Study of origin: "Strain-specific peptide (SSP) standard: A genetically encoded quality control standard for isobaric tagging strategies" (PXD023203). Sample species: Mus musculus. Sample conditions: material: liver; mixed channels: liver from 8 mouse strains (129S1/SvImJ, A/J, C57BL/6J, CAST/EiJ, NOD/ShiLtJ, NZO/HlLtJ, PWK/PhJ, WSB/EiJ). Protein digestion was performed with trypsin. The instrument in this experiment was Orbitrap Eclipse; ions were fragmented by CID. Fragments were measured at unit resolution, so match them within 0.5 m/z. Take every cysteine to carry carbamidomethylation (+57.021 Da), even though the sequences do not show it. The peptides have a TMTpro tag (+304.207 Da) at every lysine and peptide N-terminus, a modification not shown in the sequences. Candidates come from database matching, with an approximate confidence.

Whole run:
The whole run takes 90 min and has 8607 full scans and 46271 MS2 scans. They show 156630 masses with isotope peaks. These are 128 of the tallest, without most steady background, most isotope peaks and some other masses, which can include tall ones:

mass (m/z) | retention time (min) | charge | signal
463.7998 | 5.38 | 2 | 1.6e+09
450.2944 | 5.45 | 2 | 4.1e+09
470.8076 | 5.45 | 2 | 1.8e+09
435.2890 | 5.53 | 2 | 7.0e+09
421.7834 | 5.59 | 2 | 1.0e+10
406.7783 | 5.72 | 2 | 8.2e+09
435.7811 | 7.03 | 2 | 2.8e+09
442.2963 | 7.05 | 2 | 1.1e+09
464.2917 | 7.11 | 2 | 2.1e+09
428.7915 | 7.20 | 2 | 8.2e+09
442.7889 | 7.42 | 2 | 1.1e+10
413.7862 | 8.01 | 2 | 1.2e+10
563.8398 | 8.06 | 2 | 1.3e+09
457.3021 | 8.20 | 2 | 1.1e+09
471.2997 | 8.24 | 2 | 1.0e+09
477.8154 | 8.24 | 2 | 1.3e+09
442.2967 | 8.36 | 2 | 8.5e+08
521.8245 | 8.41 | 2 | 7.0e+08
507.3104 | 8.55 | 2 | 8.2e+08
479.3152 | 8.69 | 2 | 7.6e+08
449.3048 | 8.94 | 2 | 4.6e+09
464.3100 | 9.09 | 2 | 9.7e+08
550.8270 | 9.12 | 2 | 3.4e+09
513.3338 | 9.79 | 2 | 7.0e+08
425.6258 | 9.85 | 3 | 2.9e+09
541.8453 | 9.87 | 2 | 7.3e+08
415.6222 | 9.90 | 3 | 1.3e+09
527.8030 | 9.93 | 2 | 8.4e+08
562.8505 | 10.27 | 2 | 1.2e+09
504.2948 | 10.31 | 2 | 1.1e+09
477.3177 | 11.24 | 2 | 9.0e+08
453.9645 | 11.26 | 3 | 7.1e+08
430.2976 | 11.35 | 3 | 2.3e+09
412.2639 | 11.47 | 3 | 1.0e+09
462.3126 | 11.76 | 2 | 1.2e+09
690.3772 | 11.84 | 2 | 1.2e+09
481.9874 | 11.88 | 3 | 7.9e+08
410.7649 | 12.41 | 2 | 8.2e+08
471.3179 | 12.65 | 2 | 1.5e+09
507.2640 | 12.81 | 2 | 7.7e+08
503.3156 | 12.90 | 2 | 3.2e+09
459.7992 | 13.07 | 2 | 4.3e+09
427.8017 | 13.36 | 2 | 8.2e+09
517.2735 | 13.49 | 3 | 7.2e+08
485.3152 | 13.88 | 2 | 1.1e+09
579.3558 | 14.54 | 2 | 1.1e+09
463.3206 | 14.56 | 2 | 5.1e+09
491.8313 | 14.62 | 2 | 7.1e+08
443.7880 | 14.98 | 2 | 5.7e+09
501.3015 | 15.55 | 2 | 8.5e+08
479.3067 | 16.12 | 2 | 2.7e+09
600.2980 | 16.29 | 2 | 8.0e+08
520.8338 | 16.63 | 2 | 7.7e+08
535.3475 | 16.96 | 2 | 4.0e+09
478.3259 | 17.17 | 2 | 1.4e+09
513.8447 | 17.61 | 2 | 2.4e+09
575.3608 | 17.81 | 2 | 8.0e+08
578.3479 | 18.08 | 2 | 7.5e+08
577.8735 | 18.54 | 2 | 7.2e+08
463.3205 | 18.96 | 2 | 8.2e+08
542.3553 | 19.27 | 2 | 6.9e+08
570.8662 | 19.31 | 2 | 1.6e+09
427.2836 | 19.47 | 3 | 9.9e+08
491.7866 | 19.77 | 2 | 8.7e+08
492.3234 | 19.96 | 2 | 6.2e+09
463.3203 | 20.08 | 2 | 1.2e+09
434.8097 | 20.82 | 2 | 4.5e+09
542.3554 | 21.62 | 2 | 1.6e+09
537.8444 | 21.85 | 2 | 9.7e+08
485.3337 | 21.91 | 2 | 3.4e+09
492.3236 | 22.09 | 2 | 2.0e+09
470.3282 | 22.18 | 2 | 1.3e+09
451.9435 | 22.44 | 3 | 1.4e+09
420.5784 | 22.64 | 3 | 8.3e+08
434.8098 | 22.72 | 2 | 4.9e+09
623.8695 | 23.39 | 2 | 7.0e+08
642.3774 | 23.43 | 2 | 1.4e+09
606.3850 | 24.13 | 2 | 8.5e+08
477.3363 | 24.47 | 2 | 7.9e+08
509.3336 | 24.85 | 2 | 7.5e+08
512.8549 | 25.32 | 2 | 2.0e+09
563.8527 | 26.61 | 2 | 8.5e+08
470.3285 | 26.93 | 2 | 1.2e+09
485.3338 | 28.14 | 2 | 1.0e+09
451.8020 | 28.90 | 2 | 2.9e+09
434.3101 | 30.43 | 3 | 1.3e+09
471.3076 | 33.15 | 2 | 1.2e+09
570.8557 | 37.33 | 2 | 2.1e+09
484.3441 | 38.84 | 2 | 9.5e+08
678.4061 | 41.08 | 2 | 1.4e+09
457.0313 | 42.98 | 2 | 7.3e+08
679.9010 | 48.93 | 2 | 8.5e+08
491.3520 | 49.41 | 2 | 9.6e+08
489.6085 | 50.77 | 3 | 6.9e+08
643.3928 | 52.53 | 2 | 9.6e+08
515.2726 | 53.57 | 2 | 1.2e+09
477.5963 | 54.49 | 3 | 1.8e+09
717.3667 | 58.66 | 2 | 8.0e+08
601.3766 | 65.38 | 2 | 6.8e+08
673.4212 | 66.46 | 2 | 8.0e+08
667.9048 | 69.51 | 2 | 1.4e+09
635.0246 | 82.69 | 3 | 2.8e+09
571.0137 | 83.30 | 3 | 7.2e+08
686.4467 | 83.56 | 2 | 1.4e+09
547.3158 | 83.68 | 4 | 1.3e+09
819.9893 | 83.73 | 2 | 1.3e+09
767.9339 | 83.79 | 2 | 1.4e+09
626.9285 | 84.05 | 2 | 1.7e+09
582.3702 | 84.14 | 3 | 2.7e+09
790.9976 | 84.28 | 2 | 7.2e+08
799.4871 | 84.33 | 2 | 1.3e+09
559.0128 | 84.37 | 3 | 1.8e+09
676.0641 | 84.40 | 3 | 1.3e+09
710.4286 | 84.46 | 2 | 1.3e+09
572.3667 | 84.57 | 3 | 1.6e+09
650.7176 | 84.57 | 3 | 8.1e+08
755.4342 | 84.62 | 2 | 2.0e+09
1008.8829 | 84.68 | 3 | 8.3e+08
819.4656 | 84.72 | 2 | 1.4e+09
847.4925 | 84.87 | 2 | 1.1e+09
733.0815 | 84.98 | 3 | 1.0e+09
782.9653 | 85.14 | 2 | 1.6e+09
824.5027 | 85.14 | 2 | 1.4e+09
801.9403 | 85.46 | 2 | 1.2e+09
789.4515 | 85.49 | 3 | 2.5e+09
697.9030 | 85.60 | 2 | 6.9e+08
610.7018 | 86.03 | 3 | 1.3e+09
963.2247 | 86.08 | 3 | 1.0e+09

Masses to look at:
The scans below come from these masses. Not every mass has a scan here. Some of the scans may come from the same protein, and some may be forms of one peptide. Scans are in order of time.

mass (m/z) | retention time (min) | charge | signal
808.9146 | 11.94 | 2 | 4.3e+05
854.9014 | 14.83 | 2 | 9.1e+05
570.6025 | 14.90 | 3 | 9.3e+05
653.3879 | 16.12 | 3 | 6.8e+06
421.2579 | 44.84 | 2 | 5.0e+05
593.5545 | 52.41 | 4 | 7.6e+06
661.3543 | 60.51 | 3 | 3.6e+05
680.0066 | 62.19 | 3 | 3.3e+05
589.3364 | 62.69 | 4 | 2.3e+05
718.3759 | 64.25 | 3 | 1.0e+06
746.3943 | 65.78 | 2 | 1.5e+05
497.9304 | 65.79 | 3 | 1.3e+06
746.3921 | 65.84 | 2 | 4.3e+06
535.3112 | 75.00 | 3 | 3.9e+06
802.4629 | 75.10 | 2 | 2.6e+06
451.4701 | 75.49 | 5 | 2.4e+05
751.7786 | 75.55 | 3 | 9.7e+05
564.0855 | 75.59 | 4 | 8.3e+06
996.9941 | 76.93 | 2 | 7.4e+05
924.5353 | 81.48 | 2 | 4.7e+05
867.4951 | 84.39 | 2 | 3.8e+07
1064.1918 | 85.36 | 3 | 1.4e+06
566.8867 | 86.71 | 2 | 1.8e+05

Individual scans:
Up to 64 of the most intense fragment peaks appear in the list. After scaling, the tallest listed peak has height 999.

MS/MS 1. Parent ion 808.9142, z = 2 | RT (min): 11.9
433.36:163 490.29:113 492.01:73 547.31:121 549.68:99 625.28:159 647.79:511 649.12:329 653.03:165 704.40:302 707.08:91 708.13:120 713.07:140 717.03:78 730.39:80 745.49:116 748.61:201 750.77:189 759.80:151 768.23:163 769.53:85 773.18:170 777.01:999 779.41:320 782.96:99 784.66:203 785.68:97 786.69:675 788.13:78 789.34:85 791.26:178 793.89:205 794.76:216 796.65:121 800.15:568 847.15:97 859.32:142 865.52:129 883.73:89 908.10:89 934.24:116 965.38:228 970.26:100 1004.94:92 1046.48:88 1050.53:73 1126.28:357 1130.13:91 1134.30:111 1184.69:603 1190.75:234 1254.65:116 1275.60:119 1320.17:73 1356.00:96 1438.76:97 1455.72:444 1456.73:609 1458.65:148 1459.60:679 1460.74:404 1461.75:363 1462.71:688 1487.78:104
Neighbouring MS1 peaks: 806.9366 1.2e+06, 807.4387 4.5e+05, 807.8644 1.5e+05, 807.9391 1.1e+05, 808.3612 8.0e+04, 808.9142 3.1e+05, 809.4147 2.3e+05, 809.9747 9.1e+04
Peptide candidates: {"QGYVTNTGETSR": "probable, 90%"}
Interpreted peaks:
- 433.36: b1
- 490.29: b2
- 492.01: y4
- 625.28: a3
- 800.15: precursor-H2O 2+
- 865.52: y8
- 1050.53: b7-H2O
- 1184.69: y11
- 1254.65: b9

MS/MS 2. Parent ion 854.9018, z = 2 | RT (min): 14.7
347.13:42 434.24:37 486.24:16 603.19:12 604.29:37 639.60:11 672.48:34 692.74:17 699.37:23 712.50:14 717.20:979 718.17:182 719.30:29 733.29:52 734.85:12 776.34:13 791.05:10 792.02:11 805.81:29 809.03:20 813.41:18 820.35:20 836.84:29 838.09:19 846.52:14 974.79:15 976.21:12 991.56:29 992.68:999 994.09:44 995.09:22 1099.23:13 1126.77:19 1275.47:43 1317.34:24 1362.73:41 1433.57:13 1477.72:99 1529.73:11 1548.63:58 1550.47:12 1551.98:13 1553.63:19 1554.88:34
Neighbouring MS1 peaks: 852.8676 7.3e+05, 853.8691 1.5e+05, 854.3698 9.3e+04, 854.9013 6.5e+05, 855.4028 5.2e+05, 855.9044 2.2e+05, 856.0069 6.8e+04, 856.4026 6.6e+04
Peptide candidates: {"EGIESGDPGTDDGR": "confident, 99%"}
Interpreted peaks:
- 347.13: y3
- 434.24: b1
- 604.29: b3
- 699.37: y7-H2O
- 717.20: y7
- 718.17: y7 M+1
- 733.29: b4
- 820.35: b5
- 992.68: b7
- 1275.47: y13
- 1362.73: b11
- 1477.72: b12

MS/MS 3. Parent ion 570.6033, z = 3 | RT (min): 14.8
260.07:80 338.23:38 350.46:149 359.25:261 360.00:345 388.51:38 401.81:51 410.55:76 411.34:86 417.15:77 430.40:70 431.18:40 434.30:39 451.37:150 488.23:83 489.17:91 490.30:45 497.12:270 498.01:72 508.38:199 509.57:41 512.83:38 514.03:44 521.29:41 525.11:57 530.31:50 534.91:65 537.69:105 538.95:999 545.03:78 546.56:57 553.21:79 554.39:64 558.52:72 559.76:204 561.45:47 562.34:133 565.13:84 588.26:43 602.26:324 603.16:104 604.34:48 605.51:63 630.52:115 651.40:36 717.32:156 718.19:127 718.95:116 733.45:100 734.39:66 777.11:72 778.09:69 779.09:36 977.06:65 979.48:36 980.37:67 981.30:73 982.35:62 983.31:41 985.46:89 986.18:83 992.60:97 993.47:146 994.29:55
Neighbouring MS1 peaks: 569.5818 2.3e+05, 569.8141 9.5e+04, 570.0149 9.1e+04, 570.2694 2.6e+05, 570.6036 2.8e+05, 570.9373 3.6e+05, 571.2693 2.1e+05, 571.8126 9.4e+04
Peptide candidates: {"EGIESGDPGTDDGR isolated at M+1": "unlikely, 30%"}
Interpreted peaks:
- 359.25: y7 2+
- 434.30: b1
- 489.17: y10 2+
- 497.12: b7 2+
- 553.21: y11 2+
- 602.26: y6-H2O
- 603.16: y6-H2O M+1
- 717.32: y7
- 733.45: b4
- 992.60: b7

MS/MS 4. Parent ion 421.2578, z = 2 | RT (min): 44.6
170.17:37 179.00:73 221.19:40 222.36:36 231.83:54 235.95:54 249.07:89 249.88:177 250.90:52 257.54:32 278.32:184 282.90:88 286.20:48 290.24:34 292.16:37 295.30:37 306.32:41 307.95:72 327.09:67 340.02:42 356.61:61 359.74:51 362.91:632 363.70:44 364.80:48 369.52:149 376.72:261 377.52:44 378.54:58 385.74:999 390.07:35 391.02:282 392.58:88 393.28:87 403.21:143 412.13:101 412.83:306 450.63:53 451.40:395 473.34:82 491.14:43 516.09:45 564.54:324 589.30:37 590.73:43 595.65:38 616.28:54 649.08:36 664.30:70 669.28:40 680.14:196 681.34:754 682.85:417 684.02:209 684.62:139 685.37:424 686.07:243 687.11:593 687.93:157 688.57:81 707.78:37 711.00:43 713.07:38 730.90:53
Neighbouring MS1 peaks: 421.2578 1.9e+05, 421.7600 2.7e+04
Peptide candidates: no reliable match

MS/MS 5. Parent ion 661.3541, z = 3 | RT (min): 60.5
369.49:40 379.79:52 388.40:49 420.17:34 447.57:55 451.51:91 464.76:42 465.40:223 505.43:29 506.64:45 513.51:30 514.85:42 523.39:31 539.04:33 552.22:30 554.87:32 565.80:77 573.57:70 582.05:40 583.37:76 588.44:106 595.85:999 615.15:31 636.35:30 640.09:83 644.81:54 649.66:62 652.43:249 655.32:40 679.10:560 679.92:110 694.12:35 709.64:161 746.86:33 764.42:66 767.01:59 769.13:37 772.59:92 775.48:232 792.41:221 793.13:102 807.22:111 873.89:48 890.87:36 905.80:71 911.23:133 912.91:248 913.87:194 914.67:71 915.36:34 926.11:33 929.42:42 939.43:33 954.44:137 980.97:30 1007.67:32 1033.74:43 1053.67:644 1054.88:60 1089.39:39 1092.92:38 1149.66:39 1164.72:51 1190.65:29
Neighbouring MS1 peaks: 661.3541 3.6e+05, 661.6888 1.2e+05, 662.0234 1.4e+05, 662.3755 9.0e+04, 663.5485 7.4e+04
Peptide candidates: {"S[+27.9949]EEEFVHINNK": "probable, 85%"}
Interpreted peaks:
- 420.17: b1
- 451.51: y1
- 465.40: y5 2+
- 514.85: y6 2+
- 588.44: y7 2+
- 595.85: b7 2+
- 652.43: b8 2+
- 679.10: y3
- 679.92: y3 M+1
- 709.64: b9 2+
- 775.48: y4-NH3
- 792.41: y4
- 807.22: b4
- 929.42: y5
- 954.44: b5
- 1053.67: b6
- 1190.65: b7

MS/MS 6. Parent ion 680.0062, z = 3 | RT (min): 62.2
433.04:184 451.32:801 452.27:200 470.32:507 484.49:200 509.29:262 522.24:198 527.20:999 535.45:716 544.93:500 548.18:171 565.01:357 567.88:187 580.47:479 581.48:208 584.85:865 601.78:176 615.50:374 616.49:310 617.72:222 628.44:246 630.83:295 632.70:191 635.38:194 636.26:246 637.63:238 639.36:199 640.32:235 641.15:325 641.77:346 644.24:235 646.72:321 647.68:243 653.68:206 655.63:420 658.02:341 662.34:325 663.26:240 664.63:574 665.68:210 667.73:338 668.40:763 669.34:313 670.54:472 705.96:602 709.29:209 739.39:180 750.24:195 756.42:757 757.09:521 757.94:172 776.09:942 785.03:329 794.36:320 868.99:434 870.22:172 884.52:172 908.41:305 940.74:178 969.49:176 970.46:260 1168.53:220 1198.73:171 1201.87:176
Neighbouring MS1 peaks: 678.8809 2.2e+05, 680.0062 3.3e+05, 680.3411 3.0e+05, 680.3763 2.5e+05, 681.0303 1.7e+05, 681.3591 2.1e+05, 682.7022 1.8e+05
Peptide candidates: {"DQGYSDVVLETGSVQH": "confident, 99%"}
Interpreted peaks:
- 470.32: y4
- 509.29: y5-H2O
- 527.20: y5
- 548.18: b2
- 584.85: b8 2+
- 628.44: y6
- 636.26: y12 2+
- 641.77: b9 2+
- 705.96: b10 2+
- 739.39: y7-H2O
- 750.24: b4-H2O
- 756.42: b11 2+
- 776.09: b12-H2O 2+
- 785.03: b12 2+
- 969.49: y9
- 970.46: b6
- 1168.53: b8

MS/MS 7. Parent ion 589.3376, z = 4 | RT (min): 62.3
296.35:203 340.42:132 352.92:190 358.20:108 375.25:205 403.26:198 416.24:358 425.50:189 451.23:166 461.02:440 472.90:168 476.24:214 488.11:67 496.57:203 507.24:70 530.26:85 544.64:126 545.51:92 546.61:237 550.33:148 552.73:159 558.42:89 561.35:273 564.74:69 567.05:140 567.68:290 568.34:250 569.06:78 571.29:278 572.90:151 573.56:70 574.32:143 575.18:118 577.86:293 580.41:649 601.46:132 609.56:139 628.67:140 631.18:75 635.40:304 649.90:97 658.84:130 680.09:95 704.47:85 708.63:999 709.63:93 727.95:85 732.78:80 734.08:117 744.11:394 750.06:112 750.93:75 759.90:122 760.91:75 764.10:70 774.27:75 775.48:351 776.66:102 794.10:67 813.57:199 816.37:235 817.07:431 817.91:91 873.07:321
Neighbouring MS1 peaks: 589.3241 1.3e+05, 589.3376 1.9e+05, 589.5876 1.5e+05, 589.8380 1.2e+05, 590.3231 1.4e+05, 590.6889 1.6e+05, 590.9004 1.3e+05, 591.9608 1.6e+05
Peptide candidates: {"AAESSVAPSREELLGTK isolated at M+1": "confident, 99%"}
Interpreted peaks:
- 451.23: y1
- 609.56: y3
- 631.18: b10 2+
- 704.47: y4-H2O
- 759.90: b12 2+
- 816.37: b13 2+
- 873.07: b14 2+

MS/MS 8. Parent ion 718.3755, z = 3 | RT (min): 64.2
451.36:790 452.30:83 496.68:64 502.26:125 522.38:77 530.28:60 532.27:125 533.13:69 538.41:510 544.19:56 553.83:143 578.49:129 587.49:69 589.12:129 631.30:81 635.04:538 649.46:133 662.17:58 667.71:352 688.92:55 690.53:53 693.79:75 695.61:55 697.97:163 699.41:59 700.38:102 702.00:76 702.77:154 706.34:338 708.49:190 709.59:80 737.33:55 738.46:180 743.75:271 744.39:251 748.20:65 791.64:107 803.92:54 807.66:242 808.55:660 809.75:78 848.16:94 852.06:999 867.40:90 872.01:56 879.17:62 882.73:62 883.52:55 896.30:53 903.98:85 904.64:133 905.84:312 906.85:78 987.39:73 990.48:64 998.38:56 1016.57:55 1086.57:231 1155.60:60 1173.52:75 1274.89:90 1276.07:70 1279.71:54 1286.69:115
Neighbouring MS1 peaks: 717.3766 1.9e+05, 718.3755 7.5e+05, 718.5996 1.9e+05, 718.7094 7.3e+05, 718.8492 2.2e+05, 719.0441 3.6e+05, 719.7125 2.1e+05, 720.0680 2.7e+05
Peptide candidates: {"ESDTSYVSLEAESK": "confident, 99%"}
Interpreted peaks:
- 451.36: y1
- 452.30: y1 M+1
- 538.41: y2
- 578.49: b8-H2O 2+
- 587.49: b8 2+
- 635.04: b9-H2O 2+
- 649.46: y3-H2O
- 699.41: b10-H2O 2+
- 708.49: b10 2+
- 737.33: b4
- 738.46: y4
- 743.75: b11 2+
- 808.55: b12 2+
- 852.06: b13 2+
- 867.40: y5
- 987.39: b6
- 1086.57: b7
- 1155.60: b8-H2O
- 1173.52: b8
- 1286.69: b9

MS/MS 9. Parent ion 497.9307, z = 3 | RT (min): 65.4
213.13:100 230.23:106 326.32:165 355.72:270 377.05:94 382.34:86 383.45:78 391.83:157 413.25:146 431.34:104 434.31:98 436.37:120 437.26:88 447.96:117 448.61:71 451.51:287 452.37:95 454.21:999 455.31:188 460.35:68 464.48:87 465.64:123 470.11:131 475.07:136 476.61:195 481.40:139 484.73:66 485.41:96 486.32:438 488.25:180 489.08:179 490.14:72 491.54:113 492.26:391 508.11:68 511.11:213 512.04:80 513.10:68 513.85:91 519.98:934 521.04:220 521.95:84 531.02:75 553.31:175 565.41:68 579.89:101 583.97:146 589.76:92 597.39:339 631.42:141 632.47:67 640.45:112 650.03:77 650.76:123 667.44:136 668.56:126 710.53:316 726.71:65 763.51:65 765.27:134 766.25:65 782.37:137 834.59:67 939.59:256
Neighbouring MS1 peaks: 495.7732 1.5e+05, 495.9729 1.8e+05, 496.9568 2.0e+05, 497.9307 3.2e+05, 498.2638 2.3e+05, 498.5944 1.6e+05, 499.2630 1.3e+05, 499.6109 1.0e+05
Peptide candidates: {"EYLDNVQLGH": "confident, 99%"}
Interpreted peaks:
- 213.13: y2
- 326.32: y3
- 391.83: y7 2+
- 434.31: b1
- 436.37: y4-H2O
- 448.61: y8 2+
- 454.21: y4
- 455.31: y4 M+1
- 492.26: precursor-H2O 3+
- 519.98: b6 2+
- 553.31: y5
- 583.97: b7 2+
- 597.39: b2
- 640.45: b8 2+
- 667.44: y6
- 710.53: b3
- 782.37: y7
- 939.59: b5

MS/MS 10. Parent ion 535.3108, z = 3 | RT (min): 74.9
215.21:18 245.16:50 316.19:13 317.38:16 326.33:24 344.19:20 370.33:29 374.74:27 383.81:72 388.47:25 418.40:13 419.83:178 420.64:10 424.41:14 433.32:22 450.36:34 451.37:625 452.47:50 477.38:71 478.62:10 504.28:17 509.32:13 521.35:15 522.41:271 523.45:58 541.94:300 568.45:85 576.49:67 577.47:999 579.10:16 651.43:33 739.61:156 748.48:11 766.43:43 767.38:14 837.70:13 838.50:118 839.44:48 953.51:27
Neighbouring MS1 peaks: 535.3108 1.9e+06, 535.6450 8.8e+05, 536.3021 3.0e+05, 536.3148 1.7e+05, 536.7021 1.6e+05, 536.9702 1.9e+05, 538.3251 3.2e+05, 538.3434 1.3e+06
Peptide candidates: {"LSAYVDEAK": "confident, 99%"}
Interpreted peaks:
- 326.33: y3 2+
- 370.33: b4 2+
- 374.74: y4-H2O 2+
- 383.81: y4 2+
- 419.83: b5 2+
- 451.37: y1
- 452.47: y1 M+1
- 522.41: y2
- 523.45: y2 M+1
- 541.94: b7 2+
- 568.45: b8-H2O 2+
- 576.49: b3
- 577.47: b8 2+
- 651.43: y3
- 739.61: b4
- 766.43: y4
- 767.38: y4 M+1
- 838.50: b5
- 839.44: b5 M+1
- 953.51: b6

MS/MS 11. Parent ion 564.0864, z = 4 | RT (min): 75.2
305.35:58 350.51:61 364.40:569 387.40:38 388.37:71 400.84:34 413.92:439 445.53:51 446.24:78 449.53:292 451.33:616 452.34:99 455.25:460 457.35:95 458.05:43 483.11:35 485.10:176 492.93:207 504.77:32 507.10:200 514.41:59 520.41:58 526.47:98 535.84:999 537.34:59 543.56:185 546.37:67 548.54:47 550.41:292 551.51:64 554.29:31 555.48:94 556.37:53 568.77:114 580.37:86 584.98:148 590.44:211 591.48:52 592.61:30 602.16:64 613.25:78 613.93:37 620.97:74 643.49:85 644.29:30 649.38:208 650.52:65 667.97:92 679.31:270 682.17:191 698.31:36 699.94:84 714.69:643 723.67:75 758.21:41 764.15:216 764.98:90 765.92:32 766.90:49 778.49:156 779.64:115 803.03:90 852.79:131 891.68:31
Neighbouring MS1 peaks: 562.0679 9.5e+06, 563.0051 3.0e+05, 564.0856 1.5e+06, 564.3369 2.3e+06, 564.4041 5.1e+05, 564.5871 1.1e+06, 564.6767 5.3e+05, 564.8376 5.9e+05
Peptide candidates: {"TALHVAAAEGHIEVVK": "confident, 99%"}
Interpreted peaks:
- 364.40: b4 2+
- 413.92: b5 2+
- 449.53: b6 2+
- 451.33: y1
- 452.34: y1 M+1
- 455.25: b11 3+
- 492.93: b12 3+
- 520.41: b8 2+
- 535.84: b13 3+
- 543.56: y7 2+
- 550.41: y2
- 551.51: y2 M+1
- 555.48: y13 3+
- 584.98: b9 2+
- 590.44: b3
- 591.48: b3 M+1
- 643.49: y9 2+
- 649.38: y3
- 650.52: y3 M+1
- 682.17: b11 2+
- 714.69: y11 2+
- 764.15: y12 2+
- 778.49: y4
- 803.03: b13 2+
- 852.79: b14 2+
- 891.68: y5

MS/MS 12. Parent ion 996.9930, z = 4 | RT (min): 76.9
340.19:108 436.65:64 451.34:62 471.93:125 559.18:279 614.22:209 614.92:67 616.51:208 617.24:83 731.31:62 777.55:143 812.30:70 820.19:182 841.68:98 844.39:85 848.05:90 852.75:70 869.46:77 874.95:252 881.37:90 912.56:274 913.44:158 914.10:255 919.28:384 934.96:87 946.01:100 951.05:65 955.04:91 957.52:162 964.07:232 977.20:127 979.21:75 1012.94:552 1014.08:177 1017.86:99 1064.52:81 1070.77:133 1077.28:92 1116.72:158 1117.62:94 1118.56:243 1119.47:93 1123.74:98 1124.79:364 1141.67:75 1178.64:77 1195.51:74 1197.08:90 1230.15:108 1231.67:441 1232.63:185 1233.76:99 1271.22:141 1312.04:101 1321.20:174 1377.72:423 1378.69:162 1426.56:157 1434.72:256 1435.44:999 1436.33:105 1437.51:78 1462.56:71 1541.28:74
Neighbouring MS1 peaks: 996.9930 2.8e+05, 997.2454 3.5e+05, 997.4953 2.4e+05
Peptide candidates: {"QLNQTASAPNHTADN[+0.9840]GVGAEEETLDPNQYYK": "likely, 65%", "QLNQTASAPN[+0.9840]HTADNGVGAEEETLDPNQYYK": "unlikely, 10%", "QLN[+0.9840]QTASAPNHTADNGVGAEEETLDPNQYYK": "unlikely, 5%"}
The fragments leave the site open.
Interpreted peaks (first sequence):
- 451.34: y1
- 614.22: y2
- 616.51: y7 2+
- 777.55: y3
- 820.19: b13 2+
- 852.75: y11 2+
- 934.96: b15 2+
- 1012.94: b17 2+
- 1077.28: b19 2+
- 1116.72: y6 or y17 2+
- 1118.56: b8
- 1119.47: b8 M+1
- 1197.08: b21-H2O 2+
- 1231.67: y7
- 1232.63: y7 M+1
- 1321.20: b23 2+
- 1377.72: b24 2+
- 1435.44: b25 2+

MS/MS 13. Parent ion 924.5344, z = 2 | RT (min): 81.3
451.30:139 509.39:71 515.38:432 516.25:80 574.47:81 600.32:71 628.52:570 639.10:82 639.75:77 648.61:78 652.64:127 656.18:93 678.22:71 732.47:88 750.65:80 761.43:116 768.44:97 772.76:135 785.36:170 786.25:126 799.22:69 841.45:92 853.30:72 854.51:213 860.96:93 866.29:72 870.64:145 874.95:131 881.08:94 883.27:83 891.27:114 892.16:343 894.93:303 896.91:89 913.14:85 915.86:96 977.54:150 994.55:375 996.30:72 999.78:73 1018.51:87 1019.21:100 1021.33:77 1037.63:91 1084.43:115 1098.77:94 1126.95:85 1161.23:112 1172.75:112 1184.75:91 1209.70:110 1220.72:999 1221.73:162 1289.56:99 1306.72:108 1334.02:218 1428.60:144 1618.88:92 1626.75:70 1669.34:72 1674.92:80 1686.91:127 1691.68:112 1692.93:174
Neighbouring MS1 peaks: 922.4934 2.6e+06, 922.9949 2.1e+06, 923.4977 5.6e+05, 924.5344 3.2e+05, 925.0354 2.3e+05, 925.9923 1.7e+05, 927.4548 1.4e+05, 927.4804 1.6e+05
Peptide candidates: {"PLLPEPEETSK": "confident, 99%"}
Interpreted peaks:
- 451.30: y1
- 515.38: b2
- 516.25: b2 M+1
- 600.32: a3
- 628.52: b3
- 768.44: y4
- 854.51: b5
- 915.86: precursor-H2O 2+
- 977.54: y6-NH3
- 994.55: y6
- 1209.70: b8
- 1220.72: y8
- 1221.73: y8 M+1

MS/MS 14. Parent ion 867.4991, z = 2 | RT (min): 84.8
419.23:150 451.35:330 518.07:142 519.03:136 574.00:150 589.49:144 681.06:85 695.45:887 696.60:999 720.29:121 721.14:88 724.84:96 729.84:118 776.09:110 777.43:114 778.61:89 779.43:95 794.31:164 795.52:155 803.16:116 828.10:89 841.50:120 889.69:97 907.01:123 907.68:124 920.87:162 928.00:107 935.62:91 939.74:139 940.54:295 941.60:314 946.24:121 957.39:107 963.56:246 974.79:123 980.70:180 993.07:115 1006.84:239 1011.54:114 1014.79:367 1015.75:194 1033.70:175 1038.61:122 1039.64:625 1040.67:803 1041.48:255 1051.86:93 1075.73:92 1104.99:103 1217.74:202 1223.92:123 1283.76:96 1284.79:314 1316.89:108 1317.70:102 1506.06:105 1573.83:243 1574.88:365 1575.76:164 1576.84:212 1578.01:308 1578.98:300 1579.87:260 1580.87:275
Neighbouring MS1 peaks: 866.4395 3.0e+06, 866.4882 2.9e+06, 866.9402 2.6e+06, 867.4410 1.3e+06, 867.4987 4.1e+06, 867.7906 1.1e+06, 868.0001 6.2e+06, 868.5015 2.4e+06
Peptide candidates: {"NVAMGYVPFK": "confident, 99%"}
Interpreted peaks:
- 419.23: b1
- 451.35: y1
- 589.49: b3
- 695.45: y3
- 777.43: b5
- 940.54: b6
- 1014.79: y6
- 1015.75: y6 M+1
- 1039.64: b7
- 1283.76: b9

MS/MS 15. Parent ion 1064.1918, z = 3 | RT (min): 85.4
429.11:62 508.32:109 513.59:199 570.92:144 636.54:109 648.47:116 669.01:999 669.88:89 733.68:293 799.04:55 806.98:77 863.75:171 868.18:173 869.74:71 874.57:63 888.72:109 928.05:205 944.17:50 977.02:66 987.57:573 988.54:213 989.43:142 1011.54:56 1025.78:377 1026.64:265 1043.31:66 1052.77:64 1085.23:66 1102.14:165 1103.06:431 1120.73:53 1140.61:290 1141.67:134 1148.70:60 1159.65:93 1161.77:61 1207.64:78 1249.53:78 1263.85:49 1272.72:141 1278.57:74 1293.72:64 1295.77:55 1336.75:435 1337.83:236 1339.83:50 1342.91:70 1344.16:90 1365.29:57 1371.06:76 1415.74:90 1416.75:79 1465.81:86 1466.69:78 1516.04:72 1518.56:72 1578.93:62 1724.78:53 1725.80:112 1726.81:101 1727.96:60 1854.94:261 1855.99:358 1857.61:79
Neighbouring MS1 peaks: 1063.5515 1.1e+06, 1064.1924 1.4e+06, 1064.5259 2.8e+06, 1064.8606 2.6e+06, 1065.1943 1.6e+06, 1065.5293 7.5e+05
Peptide candidates: {"DLDPELPSDEYFEPVDPEYQGK": "confident, 99%"}
Interpreted peaks:
- 508.32: y2
- 513.59: y6 2+
- 570.92: y7 2+
- 636.54: y3
- 648.47: b3
- 669.01: y9 2+
- 733.68: y10 2+
- 806.98: y11 2+
- 863.75: b12 2+
- 874.57: b5
- 888.72: y12 2+
- 928.05: b13 2+
- 944.17: y13-H2O 2+
- 987.57: b6
- 988.54: b6 M+1
- 1025.78: y6
- 1026.64: y6 M+1
- 1140.61: y7
- 1141.67: y7 M+1
- 1336.75: y9
- 1337.83: y9 M+1
- 1415.74: b10
- 1416.75: b10 M+1
- 1465.81: y10
- 1466.69: y10 M+1
- 1578.93: b11
- 1725.80: b12
- 1726.81: b12 M+1
- 1854.94: b13
- 1855.99: b13 M+1

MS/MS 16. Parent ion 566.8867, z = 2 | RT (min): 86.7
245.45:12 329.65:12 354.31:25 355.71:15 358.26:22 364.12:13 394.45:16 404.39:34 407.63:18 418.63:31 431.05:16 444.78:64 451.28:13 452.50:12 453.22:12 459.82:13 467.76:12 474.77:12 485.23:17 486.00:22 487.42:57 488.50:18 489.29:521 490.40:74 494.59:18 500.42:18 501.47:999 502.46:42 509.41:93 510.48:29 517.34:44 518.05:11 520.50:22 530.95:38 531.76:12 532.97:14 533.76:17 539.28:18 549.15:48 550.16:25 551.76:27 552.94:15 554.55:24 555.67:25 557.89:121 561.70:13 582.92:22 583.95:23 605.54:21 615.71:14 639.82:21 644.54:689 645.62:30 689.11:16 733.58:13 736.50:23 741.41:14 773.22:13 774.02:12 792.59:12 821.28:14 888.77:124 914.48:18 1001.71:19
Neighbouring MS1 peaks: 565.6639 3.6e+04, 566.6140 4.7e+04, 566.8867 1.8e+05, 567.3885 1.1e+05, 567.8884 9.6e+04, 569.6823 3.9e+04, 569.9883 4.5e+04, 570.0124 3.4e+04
Peptide candidates: {"ILIPFLL": "likely, 75%", "LLLPFLL": "unlikely, 5%", "IIIPFLL": "unlikely, 5%", "LLIPFLL": "unlikely, 5%"}
Mass alone cannot separate the I and L versions.
Interpreted peaks (first sequence):
- 489.29: y4
- 490.40: y4 M+1
- 557.89: precursor-H2O 2+
- 644.54: b3
- 645.62: b3 M+1
- 888.77: b5

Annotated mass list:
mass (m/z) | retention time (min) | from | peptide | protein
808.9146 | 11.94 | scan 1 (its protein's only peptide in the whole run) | QGYVTNTGETSR | Cfhr4 (rests on one peptide)
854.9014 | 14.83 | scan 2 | EGIESGDPGTDDGR | Asph
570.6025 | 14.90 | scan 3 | EGIESGDPGTDDGR isolated at M+1 (only a guess) | Asph, if the peptide is right
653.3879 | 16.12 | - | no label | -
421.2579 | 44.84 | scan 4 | no label | -
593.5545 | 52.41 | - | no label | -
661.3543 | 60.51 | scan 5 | S[+27.9949]EEEFVHINNK | Kars1
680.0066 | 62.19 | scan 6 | DQGYSDVVLETGSVQH | Nat8f2
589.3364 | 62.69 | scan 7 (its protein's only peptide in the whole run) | AAESSVAPSREELLGTK isolated at M+1 | Mrps35 (rests on one peptide)
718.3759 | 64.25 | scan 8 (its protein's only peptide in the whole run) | ESDTSYVSLEAESK | Crp (rests on one peptide)
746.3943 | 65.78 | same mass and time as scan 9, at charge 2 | EYLDNVQLGH | Abcd3
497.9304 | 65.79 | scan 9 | EYLDNVQLGH | Abcd3
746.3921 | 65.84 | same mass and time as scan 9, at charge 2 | EYLDNVQLGH | Abcd3
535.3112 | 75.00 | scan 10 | LSAYVDEAK | A1cf
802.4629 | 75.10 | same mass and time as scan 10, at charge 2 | LSAYVDEAK | A1cf
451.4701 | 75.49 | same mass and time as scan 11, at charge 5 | TALHVAAAEGHIEVVK | Gls2
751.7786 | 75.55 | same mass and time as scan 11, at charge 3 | TALHVAAAEGHIEVVK | Gls2
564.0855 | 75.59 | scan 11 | TALHVAAAEGHIEVVK | Gls2
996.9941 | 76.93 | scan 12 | QLNQTASAPNHTADN[+0.9840]GVGAEEETLDPNQYYK (uncertain) | Kars1, if the peptide is right
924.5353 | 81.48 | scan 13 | PLLPEPEETSK | Cast
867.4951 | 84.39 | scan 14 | NVAMGYVPFK | Amt
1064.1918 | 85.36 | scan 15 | DLDPELPSDEYFEPVDPEYQGK | Abca6
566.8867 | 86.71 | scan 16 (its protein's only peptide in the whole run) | ILIPFLL (I or L uncertain) | Srd5a1 (or a close relative) (rests on one peptide)